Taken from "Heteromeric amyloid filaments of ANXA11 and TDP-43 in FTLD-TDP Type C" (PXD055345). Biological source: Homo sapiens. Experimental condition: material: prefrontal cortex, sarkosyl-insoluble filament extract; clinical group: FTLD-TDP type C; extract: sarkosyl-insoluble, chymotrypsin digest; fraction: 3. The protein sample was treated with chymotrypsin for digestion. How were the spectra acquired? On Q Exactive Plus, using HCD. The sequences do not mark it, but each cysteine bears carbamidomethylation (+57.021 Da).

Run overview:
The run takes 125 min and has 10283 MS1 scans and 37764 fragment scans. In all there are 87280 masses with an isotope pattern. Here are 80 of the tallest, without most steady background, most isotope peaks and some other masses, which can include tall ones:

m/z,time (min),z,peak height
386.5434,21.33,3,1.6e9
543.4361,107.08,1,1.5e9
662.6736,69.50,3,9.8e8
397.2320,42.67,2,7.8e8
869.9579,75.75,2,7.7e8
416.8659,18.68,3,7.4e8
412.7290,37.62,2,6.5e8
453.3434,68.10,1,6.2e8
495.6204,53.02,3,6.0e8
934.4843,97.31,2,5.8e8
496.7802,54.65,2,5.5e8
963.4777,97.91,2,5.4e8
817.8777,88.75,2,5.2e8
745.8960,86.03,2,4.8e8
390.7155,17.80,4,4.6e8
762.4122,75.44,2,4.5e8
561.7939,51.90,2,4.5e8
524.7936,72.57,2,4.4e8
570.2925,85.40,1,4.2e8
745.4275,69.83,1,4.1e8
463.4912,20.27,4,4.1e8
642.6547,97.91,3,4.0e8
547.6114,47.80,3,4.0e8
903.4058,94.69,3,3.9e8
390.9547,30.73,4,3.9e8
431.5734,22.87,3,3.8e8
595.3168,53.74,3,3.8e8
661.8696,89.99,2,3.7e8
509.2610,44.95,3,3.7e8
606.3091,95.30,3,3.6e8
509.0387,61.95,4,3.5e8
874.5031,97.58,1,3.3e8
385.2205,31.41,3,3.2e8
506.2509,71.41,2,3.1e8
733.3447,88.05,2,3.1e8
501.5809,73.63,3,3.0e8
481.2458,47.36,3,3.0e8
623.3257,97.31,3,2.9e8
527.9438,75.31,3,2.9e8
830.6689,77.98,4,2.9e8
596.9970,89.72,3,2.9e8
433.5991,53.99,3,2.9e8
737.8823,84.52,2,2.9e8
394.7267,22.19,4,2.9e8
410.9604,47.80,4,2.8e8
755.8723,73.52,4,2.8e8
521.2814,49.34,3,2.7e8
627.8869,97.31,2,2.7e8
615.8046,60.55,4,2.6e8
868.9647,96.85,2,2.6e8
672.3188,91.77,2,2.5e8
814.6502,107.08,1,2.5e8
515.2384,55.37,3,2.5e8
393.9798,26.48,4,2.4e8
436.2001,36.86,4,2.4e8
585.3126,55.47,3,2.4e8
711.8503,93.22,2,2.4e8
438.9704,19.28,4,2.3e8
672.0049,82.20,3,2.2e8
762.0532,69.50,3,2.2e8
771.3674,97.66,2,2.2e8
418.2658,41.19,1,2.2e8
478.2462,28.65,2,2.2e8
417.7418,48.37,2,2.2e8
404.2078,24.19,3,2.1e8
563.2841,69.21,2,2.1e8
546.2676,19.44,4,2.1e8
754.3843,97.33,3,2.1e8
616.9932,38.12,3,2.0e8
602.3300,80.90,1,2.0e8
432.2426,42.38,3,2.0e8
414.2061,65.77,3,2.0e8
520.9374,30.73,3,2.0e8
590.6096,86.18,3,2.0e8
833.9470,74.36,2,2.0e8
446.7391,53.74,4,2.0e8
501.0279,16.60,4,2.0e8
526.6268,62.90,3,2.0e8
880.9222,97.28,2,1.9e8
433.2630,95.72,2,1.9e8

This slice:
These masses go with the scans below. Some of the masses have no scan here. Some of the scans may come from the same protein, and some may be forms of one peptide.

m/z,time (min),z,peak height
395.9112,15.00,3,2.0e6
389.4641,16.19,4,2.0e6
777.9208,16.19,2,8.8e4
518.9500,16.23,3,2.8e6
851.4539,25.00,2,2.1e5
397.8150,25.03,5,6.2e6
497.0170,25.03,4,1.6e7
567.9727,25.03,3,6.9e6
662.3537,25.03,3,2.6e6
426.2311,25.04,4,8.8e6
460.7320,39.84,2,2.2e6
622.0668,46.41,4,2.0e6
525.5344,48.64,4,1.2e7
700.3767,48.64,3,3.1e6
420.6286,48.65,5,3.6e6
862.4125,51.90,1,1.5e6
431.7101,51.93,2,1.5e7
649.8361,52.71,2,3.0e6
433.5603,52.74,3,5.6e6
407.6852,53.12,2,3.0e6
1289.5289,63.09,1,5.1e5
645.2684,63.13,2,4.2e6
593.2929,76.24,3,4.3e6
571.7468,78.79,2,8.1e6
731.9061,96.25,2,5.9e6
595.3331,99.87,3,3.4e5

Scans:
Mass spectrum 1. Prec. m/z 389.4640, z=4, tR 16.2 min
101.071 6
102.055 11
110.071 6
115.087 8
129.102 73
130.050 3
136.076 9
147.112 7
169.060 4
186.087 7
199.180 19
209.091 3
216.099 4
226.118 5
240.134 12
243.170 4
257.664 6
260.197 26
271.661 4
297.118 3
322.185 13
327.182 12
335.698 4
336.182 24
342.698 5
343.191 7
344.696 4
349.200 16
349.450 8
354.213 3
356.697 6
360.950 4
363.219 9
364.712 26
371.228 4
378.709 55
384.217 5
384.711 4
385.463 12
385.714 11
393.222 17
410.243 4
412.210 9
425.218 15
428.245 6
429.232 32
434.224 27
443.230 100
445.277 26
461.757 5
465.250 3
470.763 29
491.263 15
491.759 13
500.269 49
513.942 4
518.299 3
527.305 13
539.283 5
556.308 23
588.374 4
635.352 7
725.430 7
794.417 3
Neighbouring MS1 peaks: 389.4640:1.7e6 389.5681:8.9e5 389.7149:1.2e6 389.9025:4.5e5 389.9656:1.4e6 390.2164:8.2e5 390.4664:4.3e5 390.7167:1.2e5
Assignment: VDRRGTAEPQGQKL, 99%
From: Phosphatidylserine lipase ABHD16A (ABHD16A, O95870)
Peak assignments: y2 +KL (260.197) | y4 +GQ (445.277) | y6^2 +PQ (335.698) | b4 (527.305) | b6^2 +GT (343.191) | b7^2 +A (378.709) | b8^2 +E (443.230) | b9^2 +P (491.759) | y2-NH3 (243.170) | y3-NH3 (371.228) | y5-NH3 (556.308) | y6-NH3^2 (327.182) | b8-H2O^2 (434.224) | Q immonium (101.071) | E immonium (102.055)

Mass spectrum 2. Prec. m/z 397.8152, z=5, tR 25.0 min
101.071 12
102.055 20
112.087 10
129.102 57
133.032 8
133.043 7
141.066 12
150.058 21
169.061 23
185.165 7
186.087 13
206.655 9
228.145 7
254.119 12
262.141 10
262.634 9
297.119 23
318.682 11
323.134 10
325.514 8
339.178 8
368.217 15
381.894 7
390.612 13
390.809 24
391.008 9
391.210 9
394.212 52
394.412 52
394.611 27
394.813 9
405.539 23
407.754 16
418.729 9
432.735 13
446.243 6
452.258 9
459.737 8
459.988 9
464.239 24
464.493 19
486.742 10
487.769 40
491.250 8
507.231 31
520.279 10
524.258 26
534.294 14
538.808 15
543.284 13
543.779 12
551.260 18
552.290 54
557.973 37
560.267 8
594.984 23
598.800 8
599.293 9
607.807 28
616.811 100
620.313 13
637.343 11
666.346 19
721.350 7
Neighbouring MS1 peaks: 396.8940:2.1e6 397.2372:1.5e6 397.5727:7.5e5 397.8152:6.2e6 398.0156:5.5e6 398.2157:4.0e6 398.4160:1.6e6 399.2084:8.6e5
Assignment: QGQARLVEECNGRRAKL, 99%
From: Phosphatidylserine lipase ABHD16A (ABHD16A, O95870)
Peak assignments: y7^2 (407.754) | y8^2 +C (487.769) | y8^3 (325.514) | y9^2 +E (552.290) | y10^2 +E (616.811) | y11^2 +V (666.346) | y13^3 +RL (534.294) | y14^3 +A (557.973) | b2 +QG (186.087) | y9-H2O^2 (543.284) | y9-NH3^2 (543.779) | y10-H2O^2 (607.807) | b2-NH3 (169.061) | b3-NH3 (297.119) | b5-NH3 (524.258) | b5-H2O^2 (262.141) | b5-NH3^2 (262.634) | b6-NH3 (637.343) | b6-H2O^2 (318.682) | b7-H2O^2 (368.217) | b8-H2O^2 (432.735) | a1 (101.071) | precursor-H2O^5 (394.212) | precursor-NH3^5 (394.412) | internal AR (228.145) | E immonium (102.055) | R-NH3 immonium (112.087) | C(cam) immonium (133.043) | precursor-NH3^5 isotope (394.611) | precursor-NH3^5 2nd isotope (394.813)

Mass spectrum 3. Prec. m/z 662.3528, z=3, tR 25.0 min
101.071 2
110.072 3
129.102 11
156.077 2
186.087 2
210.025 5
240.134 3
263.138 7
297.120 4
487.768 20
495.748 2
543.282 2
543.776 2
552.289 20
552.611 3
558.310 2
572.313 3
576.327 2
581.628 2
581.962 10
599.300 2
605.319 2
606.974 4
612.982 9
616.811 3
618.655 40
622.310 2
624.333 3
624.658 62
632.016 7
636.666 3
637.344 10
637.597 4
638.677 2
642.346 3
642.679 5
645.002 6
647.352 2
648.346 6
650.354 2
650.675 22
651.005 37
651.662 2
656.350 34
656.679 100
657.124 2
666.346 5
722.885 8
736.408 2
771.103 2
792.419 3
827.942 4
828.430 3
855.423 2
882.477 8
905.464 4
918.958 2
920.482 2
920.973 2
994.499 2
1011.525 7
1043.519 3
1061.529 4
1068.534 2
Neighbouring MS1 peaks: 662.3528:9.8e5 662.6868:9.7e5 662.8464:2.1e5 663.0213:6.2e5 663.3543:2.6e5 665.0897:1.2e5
Same neutral mass as scan 2, in a different charge state and at about the same time. The peaks in common include scan 2's b2, y8^2, y9^2, y10^2 and y11^2.
Assignment: QGQARLVEECNGRRAKL, 90%
From: Phosphatidylserine lipase ABHD16A (ABHD16A, O95870)
Peak assignments: y8^2 (487.768) | y9^2 +E (552.289) | y10^2 +E (616.811) | y11^2 +V (666.346) | y12^2 +L (722.885) | b2 +QG (186.087) | b8 (882.477) | b9 +E (1011.525) | y9-H2O^2 (543.282) | y9-NH3^2 (543.776) | y13-NH3^2 (792.419) | y14-NH3^2 (827.942) | y16-NH3^2 (920.482) | b3-NH3 (297.120) | b6-NH3 (637.344) | b7-NH3 (736.408) | b9-NH3 (994.499) | b16-NH3^2 (918.958) | a1 (101.071) | precursor-H2O^3 (656.350) | precursor-NH3^3 (656.679)

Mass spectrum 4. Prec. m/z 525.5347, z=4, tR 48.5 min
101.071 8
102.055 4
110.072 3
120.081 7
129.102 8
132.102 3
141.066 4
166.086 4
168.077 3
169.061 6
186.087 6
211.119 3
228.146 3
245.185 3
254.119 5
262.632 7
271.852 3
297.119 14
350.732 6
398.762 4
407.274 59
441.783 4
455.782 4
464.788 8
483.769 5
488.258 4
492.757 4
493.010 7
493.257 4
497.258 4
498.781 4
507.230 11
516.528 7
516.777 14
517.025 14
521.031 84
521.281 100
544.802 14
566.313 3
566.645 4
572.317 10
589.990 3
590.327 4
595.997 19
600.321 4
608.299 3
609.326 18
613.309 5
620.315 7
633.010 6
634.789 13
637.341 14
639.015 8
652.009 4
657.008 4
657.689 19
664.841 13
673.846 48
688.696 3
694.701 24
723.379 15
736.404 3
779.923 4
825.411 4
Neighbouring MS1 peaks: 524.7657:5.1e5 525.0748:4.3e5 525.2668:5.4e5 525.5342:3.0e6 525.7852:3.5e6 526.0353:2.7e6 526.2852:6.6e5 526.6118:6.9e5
Compared with scan 2, the neutral mass is about 114.07 Da heavier. The peaks in common include scan 2's b2. Shifted by that mass, divided by the ion's charge: that scan's y7^2 to 464.788 (y8^2 here), y8^2 to 544.802 (y9^2 here), y9^2 to 609.326 (y10^2 here), y10^2 to 673.846 (y11^2 here), y11^2 to 723.379 (y12^2 here).
Assignment: QGQARLVEECN[+0.9840]GRRAKLL, 99%
From: Phosphatidylserine lipase ABHD16A (ABHD16A, O95870)
Peak assignments: y1 +L (132.102) | y2 +L (245.185) | y7^2 (407.274) | y7^3 (271.852) | y8^2 +N[+0.9840] (464.788) | y9^2 +C (544.802) | y10^2 +E (609.326) | y11^2 +E (673.846) | y12^2 +V (723.379) | y13^2 +L (779.923) | y14^3 +R (572.317) | y15^3 +A (595.997) | y17^3 +GQ (657.689) | b2 +QG (186.087) | y7-NH3^2 (398.762) | y10-H2O^2 (600.321) | y11-H2O^2 (664.841) | b2-H2O (168.077) | b2-NH3 (169.061) | b3-NH3 (297.119) | b5-NH3^2 (262.632) | b6-NH3 (637.341) | b7-NH3 (736.404) | b9-H2O^2 (497.258) | b11-H2O^2 (634.789) | a1 (101.071) | precursor-H2O^4 (521.031) | precursor-NH3^4 (521.281) | internal AR (228.146) | E immonium (102.055)

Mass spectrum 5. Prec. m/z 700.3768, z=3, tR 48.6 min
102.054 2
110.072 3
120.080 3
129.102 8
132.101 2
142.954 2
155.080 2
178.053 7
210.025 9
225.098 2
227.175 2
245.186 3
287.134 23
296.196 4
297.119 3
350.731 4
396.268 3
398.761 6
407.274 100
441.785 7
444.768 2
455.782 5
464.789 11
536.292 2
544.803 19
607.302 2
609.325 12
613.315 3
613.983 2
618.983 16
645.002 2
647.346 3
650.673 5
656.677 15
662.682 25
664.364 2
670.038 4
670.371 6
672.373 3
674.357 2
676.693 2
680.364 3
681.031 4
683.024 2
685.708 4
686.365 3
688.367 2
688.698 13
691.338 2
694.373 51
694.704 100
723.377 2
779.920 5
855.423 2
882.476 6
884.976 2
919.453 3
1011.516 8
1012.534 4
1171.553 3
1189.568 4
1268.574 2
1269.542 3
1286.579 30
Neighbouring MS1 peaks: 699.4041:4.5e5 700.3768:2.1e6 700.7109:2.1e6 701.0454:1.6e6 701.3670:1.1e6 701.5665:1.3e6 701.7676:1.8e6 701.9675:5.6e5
Same neutral mass as scan 4, in a different charge state and at about the same time. The peaks in common include that scan's y1, y2, y7^2, y8^2, y9^2, y10^2, y12^2 and y13^2.
Assignment: QGQARLVEECN[+0.9840]GRRAKLL, 90%
From: Phosphatidylserine lipase ABHD16A (ABHD16A, O95870)
Peak assignments: y1 +L (132.101) | y2 +L (245.186) | y7^2 (407.274) | y8^2 +N[+0.9840] (464.789) | y9^2 +C (544.803) | y10^2 +E (609.325) | y12^2 +VE (723.377) | y13^2 +L (779.920) | b8 (882.476) | b9 +E (1011.516) | b10 +C (1171.553) | b11 +N[+0.9840] (1286.579) | y2-H2O (227.175) | y7-NH3^2 (398.761) | y9-NH3^2 (536.292) | y15-NH3^2 (884.976) | b3-NH3 (297.119) | b11-H2O (1268.574) | b11-NH3 (1269.542) | b16-NH3^2 (919.453) | precursor-H2O^3 (694.373) | precursor-NH3^3 (694.704) | E immonium (102.054)

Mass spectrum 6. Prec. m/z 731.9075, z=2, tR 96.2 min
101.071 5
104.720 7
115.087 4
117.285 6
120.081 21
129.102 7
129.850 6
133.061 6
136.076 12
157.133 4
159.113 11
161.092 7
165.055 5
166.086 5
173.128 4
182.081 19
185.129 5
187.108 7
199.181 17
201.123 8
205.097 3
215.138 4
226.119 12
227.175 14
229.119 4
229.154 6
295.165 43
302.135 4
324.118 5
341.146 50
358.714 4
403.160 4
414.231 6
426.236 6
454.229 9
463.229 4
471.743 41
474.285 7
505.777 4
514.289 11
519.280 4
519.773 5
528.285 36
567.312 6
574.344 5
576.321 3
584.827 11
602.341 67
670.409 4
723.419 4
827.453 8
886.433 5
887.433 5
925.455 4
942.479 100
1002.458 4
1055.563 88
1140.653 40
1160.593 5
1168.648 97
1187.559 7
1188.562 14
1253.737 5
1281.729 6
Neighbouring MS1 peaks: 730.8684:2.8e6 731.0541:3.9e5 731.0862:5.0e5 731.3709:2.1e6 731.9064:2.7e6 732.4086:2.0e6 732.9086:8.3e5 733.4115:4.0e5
Assignment: RLGFQPQDIIIY, 99%
From: Phosphatidylserine lipase ABHD16A (ABHD16A, O95870)
Peak assignments: y1 +Y (182.081) | y2 +I (295.165) | b4 (474.285) | b5 +Q (602.341) | b7 +PQ (827.453) | b7^2 (414.231) | b8 +D (942.479) | b8^2 (471.743) | b9 +I (1055.563) | b9^2 (528.285) | b10 +I (1168.648) | b10^2 (584.827) | b11 +I (1281.729) | b8-NH3 (925.455) | b8-NH3^2 (463.229) | b9-H2O^2 (519.280) | b9-NH3^2 (519.773) | a5 (574.344) | a10 (1140.653) | a11 (1253.737) | internal II-CO (199.181) | internal DI-CO (201.123) | internal GF (205.097) | internal QP (226.119) | internal II (227.175) | internal DI (229.119) | internal PQD (341.146) | internal PQDI (454.229) | internal PQDII (567.312) | Q immonium (101.071) | F immonium (120.081) | Y immonium (136.076)

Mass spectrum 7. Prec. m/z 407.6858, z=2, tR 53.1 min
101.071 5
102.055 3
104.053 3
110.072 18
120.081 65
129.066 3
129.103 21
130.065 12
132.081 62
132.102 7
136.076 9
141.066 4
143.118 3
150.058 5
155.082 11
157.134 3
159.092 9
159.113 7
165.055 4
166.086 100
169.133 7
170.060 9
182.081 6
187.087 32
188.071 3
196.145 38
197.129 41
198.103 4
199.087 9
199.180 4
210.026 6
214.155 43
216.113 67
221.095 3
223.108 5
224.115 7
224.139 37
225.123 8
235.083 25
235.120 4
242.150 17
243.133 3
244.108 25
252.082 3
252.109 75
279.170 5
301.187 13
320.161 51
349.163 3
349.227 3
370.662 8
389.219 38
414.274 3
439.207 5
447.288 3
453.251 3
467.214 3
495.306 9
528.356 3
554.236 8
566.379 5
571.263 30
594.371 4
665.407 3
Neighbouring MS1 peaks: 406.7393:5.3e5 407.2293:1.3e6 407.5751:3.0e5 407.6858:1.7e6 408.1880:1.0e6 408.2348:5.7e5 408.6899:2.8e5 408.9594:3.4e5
Assignment: GWNHPGF, 90%
From: Phosphatidylserine lipase ABHD16A (ABHD16A, O95870) (or a close relative)
Peak assignments: y1 +F (166.086) | y2 +G (223.108) | y3 +P (320.161) | y5 +NH (571.263) | b2 +GW (244.108) | y4-H2O (439.207) | y5-NH3 (554.236) | y6-NH3^2 (370.662) | a2 (216.113) | internal NHP (349.163) | H immonium (110.072) | F immonium (120.081) | W immonium (159.092)

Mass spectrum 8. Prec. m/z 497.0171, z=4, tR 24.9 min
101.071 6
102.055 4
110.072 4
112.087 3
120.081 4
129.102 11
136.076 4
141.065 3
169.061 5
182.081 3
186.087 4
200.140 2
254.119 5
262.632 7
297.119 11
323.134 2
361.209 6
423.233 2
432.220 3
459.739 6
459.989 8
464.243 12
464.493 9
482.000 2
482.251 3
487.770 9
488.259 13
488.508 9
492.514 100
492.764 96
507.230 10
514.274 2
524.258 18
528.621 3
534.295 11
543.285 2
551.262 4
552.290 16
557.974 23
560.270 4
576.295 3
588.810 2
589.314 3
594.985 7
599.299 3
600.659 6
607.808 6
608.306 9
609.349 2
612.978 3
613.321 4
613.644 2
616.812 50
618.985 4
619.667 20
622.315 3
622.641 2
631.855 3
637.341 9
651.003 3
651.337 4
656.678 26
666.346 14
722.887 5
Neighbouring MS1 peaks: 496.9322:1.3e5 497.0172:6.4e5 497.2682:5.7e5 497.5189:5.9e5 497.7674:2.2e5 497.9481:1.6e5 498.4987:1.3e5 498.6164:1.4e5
The same neutral mass as scan 2, in a different charge state and at about the same time. Recurring here: that scan's b2, y8^2, y9^2, y10^2, y11^2, y13^3 and y14^3.
Assignment: QGQARLVEECNGRRAKL, 99%
From: Phosphatidylserine lipase ABHD16A (ABHD16A, O95870)
Peak assignments: y8^2 (487.770) | y9^2 +E (552.290) | y10^2 +E (616.812) | y11^2 +V (666.346) | y12^2 +L (722.887) | y13^3 +R (534.295) | y14^3 +A (557.974) | y15^3 +Q (600.659) | y16^3 +G (619.667) | b2 +QG (186.087) | y9-H2O^2 (543.285) | y10-H2O^2 (607.808) | b2-NH3 (169.061) | b3-NH3 (297.119) | b5-NH3 (524.258) | b5-NH3^2 (262.632) | b6-NH3 (637.341) | a1 (101.071) | precursor-H2O^4 (492.514) | precursor-NH3^4 (492.764) | internal AK (200.140) | E immonium (102.055) | R-NH3 immonium (112.087) | y10-H2O^2 isotope (608.306)

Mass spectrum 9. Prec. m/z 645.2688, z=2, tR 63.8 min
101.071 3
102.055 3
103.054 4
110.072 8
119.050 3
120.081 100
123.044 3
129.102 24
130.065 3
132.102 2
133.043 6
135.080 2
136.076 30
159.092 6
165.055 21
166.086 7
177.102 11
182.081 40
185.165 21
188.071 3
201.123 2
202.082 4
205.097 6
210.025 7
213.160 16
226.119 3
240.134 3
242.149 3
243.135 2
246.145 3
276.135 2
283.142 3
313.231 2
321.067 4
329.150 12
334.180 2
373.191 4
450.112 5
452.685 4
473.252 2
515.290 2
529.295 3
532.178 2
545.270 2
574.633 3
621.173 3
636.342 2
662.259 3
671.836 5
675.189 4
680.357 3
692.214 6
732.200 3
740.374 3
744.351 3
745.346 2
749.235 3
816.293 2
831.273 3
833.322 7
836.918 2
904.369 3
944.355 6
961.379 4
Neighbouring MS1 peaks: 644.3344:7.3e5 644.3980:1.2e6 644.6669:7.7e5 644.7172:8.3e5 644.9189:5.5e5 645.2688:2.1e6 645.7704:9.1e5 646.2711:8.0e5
Assignment: VICCEGNAGFY, 99%
From: Phosphatidylserine lipase ABHD16A (ABHD16A, O95870) (or a close relative)
Peak assignments: y1 +Y (182.081) | y2 +F (329.150) | b2 +VI (213.160) | b3 +C (373.191) | b5 +CE (662.259) | b7 +GN (833.322) | b8 +A (904.369) | b9 +G (961.379) | b7-NH3 (816.293) | b9-NH3 (944.355) | a2 (185.165) | internal GF-CO (177.102) | internal GF (205.097) | internal AGF (276.135) | internal CC (321.067) | internal CCE (450.112) | E immonium (102.055) | F immonium (120.081) | C(cam) immonium (133.043) | Y immonium (136.076)

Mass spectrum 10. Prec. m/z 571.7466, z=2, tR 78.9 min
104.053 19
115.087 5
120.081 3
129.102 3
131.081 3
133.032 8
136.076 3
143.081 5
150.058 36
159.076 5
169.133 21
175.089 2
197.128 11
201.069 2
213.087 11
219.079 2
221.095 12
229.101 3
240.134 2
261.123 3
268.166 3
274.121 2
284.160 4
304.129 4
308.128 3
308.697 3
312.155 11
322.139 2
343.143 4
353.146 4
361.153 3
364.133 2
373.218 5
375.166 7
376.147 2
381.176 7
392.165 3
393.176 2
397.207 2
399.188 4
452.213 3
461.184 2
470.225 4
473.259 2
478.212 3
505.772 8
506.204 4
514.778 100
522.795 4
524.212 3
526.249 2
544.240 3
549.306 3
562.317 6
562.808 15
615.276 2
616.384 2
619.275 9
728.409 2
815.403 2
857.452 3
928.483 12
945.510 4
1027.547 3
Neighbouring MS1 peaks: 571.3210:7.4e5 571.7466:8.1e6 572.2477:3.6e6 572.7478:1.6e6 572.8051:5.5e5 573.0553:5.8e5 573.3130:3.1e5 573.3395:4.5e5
Assignment: AAMSYPDVSAM, 99%
From: Phosphatidylserine lipase ABHD16A (ABHD16A, O95870)
Peak assignments: y1 +M (150.058) | y2 +A (221.095) | y3 +S (308.128) | y6 +PDV (619.275) | b2 +AA (143.081) | b3 +M (274.121) | b4 +S (361.153) | b5 +Y (524.212) | b4-H2O (343.143) | b5-H2O (506.204) | a2 (115.087) | internal PDV (312.155) | internal YPD (376.147) | internal PDVS (399.188) | internal PDVSA (470.225) | M immonium (104.053) | Y immonium (136.076)

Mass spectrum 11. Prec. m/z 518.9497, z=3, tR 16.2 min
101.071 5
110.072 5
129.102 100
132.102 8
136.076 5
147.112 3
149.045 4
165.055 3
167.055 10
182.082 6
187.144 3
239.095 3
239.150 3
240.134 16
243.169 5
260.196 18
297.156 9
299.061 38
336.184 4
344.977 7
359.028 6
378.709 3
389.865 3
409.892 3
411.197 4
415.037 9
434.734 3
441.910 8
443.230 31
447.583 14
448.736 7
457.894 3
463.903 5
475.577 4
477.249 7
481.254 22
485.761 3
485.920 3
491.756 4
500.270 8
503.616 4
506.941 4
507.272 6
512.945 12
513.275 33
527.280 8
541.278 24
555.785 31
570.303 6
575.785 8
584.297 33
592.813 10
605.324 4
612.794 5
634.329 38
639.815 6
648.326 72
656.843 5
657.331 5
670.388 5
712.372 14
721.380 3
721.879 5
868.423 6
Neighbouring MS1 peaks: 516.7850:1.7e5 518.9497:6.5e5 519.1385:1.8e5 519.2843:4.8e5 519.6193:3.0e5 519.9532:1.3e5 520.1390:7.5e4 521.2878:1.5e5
Same neutral mass as scan 1, at another charge and at about the same time. Shared peaks include that scan's b7^2, b8^2, b9^2 and y2.
Assignment: VDRRGTAEPQGQKL, 99%
From: Phosphatidylserine lipase ABHD16A (ABHD16A, O95870)
Peak assignments: y1 +L (132.102) | y2 +K (260.196) | y6 (670.388) | y12^3 (447.583) | b7^2 (378.709) | b8^2 +E (443.230) | b9^2 +P (491.756) | b10^2 +Q (555.785) | b11^2 +G (584.297) | b12^2 +Q (648.326) | b13^2 +K (712.372) | y2-NH3 (243.169) | b8-NH3 (868.423) | b11-NH3^2 (575.785) | b12-NH3^2 (639.815) | precursor-H2O^3 (512.945) | precursor-NH3^3 (513.275) | internal PQGQ (411.197) | Q immonium (101.071)

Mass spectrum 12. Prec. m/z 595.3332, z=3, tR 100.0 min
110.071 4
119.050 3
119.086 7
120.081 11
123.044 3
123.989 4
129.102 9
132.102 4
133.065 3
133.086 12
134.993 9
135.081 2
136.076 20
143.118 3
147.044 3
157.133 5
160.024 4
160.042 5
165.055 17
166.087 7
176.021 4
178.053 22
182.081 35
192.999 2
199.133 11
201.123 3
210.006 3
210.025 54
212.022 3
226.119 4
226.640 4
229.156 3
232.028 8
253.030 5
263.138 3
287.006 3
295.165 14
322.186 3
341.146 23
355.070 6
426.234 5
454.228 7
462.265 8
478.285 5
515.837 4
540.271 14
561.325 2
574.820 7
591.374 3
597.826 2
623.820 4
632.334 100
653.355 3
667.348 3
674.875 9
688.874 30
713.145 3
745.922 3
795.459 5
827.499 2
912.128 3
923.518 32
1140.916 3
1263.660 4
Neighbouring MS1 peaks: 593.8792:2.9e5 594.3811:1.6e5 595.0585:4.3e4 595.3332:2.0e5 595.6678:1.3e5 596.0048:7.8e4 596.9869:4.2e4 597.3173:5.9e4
Against scan 6, this peptide measures about 321.18 Da heavier. The peaks in common include that scan's y1 and y2. Shifted by that mass, divided by the ion's charge: that scan's b4 to 795.459 (b7 here), b5 to 923.518 (b8 here), b7^2 to 574.820 (b10^2 here), b8 to 1263.660 (b11 here), b8^2 to 632.334 (b11^2 here).
Assignment: AIHRLGFQPQDIIIY, 99%
From: Phosphatidylserine lipase ABHD16A (ABHD16A, O95870)
Peak assignments: y1 +Y (182.081) | y2 +I (295.165) | b3 +AIH (322.186) | b4 +R (478.285) | b5 +L (591.374) | b7 +GF (795.459) | b8 +Q (923.518) | b8^2 (462.265) | b10^2 +PQ (574.820) | b11 +D (1263.660) | b11^2 (632.334) | b12^2 +I (688.874) | b11-NH3^2 (623.820) | a2 (157.133) | internal QP (226.119) | internal PQD (341.146) | internal PQDI (454.228) | H immonium (110.071) | F immonium (120.081) | Y immonium (136.076)

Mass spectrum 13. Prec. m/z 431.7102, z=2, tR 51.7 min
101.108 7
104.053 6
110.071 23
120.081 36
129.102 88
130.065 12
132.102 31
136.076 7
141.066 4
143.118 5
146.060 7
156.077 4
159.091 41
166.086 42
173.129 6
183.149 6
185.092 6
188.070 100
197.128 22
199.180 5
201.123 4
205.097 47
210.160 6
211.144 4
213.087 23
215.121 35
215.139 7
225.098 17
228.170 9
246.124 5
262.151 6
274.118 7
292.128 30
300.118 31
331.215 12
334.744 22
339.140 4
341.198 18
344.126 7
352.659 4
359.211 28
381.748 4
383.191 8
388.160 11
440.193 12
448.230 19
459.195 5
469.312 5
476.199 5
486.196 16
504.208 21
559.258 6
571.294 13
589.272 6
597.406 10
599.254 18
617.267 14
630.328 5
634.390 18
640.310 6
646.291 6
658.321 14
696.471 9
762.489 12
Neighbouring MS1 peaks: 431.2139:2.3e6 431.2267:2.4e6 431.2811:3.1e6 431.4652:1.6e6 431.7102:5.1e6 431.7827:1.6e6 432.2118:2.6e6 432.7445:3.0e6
Assignment: KVMPDSW, 98%
From: Phosphatidylserine lipase ABHD16A (ABHD16A, O95870)
Peak assignments: y1 +W (205.097) | y2 +S (292.128) | y4 +PD (504.208) | b2 +KV (228.170) | b3 +M (359.211) | b5 +PD (571.294) | b6 +S (658.321) | y2-H2O (274.118) | y4-H2O (486.196) | b2-H2O (210.160) | b2-NH3 (211.144) | b3-H2O (341.198) | b6-H2O (640.310) | a1 (101.108) | a3 (331.215) | a6 (630.328) | internal PDS (300.118) | internal MPD (344.126) | M immonium (104.053) | W immonium (159.091)

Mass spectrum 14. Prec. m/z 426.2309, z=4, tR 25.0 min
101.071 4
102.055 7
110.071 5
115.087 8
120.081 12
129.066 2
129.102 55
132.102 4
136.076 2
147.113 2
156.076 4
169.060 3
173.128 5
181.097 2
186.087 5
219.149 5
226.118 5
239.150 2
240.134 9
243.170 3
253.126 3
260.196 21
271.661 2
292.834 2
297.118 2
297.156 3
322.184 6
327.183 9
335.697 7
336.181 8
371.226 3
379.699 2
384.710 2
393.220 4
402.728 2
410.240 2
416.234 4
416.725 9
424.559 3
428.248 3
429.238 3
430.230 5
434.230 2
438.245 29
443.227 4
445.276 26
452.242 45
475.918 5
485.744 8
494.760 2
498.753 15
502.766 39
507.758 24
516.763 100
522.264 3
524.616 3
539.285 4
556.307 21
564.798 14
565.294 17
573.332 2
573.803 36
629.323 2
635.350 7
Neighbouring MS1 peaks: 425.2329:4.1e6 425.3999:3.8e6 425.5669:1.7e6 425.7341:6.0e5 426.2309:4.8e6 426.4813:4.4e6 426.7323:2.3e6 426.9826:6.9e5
Against scan 11, this peptide measures about 147.07 Da heavier. The peaks in common include scan 11's y1 and y2. Shifted by that mass, divided by the ion's charge: scan 11's b7^2 to 452.242 (b8^2 here), b8^2 to 516.763 (b9^2 here), b9^2 to 565.294 (b10^2 here), b10^2 to 629.323 (b11^2 here).
Assignment: FVDRRGTAEPQGQKL, 99%
From: Phosphatidylserine lipase ABHD16A (ABHD16A, O95870)
Peak assignments: y1 +L (132.102) | y2 +K (260.196) | y4 +GQ (445.276) | y5 +Q (573.332) | y6^2 +P (335.697) | b7^2 (416.725) | b8^2 +A (452.242) | b9^2 +E (516.763) | b10^2 +P (565.294) | b11^2 +Q (629.323) | y2-NH3 (243.170) | y3-NH3 (371.226) | y4-NH3 (428.248) | y5-NH3 (556.307) | y6-NH3^2 (327.183) | b9-H2O^2 (507.758) | a2 (219.149) | internal QG (186.087) | internal PQ (226.118) | Q immonium (101.071) | E immonium (102.055) | F immonium (120.081)

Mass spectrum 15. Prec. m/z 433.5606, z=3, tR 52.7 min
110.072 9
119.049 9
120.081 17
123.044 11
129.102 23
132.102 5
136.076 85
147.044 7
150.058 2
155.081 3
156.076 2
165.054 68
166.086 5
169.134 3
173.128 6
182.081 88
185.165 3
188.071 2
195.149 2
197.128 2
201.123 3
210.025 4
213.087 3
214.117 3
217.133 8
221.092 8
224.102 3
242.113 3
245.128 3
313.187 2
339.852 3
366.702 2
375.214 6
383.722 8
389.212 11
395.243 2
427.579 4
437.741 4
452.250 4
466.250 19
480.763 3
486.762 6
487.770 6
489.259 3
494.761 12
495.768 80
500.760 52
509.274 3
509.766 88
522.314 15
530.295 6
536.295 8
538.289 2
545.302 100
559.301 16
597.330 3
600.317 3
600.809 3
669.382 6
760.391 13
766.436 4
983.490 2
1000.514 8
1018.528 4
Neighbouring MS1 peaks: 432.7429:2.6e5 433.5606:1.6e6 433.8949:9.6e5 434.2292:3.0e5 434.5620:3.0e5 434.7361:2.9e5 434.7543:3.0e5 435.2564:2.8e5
Assignment: GRRMLYPGSVY, 99%
From: Phosphatidylserine lipase ABHD16A (ABHD16A, O95870)
Peak assignments: y1 +Y (182.081) | b6^2 (389.212) | b7^2 +P (437.741) | b8^2 +G (466.250) | b9 +S (1018.528) | b9^2 (509.766) | b10^2 +V (559.301) | b5-NH3 (597.330) | b6-NH3 (760.391) | b9-H2O (1000.514) | b9-H2O^2 (500.760) | internal PG (155.081) | internal PGS-H2O (224.102) | internal PGS (242.113) | Y immonium (136.076)

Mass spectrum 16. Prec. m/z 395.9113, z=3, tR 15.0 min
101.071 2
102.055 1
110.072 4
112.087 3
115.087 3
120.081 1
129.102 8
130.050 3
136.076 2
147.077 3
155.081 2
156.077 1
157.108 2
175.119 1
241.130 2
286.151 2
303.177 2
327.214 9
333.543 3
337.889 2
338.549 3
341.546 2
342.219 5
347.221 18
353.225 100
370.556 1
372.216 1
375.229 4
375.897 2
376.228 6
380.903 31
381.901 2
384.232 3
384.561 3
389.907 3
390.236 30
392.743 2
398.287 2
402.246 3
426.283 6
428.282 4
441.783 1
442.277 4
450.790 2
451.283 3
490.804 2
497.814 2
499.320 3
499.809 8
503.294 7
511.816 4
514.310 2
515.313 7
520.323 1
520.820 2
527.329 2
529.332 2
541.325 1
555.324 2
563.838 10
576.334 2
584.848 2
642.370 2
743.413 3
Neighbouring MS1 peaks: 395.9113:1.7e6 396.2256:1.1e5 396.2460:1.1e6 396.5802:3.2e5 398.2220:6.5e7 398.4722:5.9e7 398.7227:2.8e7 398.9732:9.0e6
Assignment: RGLVTRTVRQ, 99%
From: Phosphatidylserine lipase ABHD16A (ABHD16A, O95870)
Peak assignments: y1 +Q (147.077) | y2 +R (303.177) | y3 +V (402.246) | y4 +T (503.294) | y9^2 (515.313) | b3 +RGL (327.214) | b4 +V (426.283) | b5 +T (527.329) | b6^2 +R (342.219) | b7^2 +T (392.743) | b8^2 +V (442.277) | b9^2 +R (520.323) | y1-NH3 (130.050) | y2-NH3 (286.151) | y5-NH3 (642.370) | y6-NH3 (743.413) | b7-NH3^2 (384.232) | b9-NH3^2 (511.816) | a4 (398.287) | precursor-H2O^3 (389.907) | precursor-NH3^3 (390.236) | Q immonium (101.071) | R-NH3 immonium (112.087) | b9^2 isotope (520.820)

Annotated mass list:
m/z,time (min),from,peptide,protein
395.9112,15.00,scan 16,RGLVTRTVRQ,ABHD16A
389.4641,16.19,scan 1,VDRRGTAEPQGQKL,ABHD16A
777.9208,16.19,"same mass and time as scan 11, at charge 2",VDRRGTAEPQGQKL,ABHD16A
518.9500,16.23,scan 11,VDRRGTAEPQGQKL,ABHD16A
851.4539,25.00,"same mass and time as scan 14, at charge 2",FVDRRGTAEPQGQKL,ABHD16A
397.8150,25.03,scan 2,QGQARLVEECNGRRAKL,ABHD16A
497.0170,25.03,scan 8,QGQARLVEECNGRRAKL,ABHD16A
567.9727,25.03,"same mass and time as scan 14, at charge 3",FVDRRGTAEPQGQKL,ABHD16A
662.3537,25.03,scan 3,QGQARLVEECNGRRAKL,ABHD16A
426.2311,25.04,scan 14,FVDRRGTAEPQGQKL,ABHD16A
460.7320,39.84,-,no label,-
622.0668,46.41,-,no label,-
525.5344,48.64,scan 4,QGQARLVEECN[+0.9840]GRRAKLL,ABHD16A
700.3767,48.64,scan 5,QGQARLVEECN[+0.9840]GRRAKLL,ABHD16A
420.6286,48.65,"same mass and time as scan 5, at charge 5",QGQARLVEECN[+0.9840]GRRAKLL,ABHD16A
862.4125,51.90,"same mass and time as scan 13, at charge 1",KVMPDSW,ABHD16A
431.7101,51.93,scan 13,KVMPDSW,ABHD16A
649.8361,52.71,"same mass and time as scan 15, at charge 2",GRRMLYPGSVY,ABHD16A
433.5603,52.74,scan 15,GRRMLYPGSVY,ABHD16A
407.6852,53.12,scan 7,GWNHPGF,ABHD16A (or a close relative)
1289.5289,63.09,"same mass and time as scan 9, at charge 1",VICCEGNAGFY,ABHD16A (or a close relative)
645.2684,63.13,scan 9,VICCEGNAGFY,ABHD16A (or a close relative)
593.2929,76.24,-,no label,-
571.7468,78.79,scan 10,AAMSYPDVSAM,ABHD16A
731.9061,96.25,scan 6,RLGFQPQDIIIY,ABHD16A
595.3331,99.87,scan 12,AIHRLGFQPQDIIIY,ABHD16A

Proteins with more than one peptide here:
- Scans 1, 2, 3, 4, 5, 6, 7, 8, 9, 10, 11, 12, 13, 14, 15 and 16: 12 peptides of Phosphatidylserine lipase ABHD16A (ABHD16A, O95870). These scans cover residues 217-227, 239-256, 267-292, 309-315, 338-352, 364-374 and 389-405 of its 558 residues. 2 of the peptides could also come from a close relative.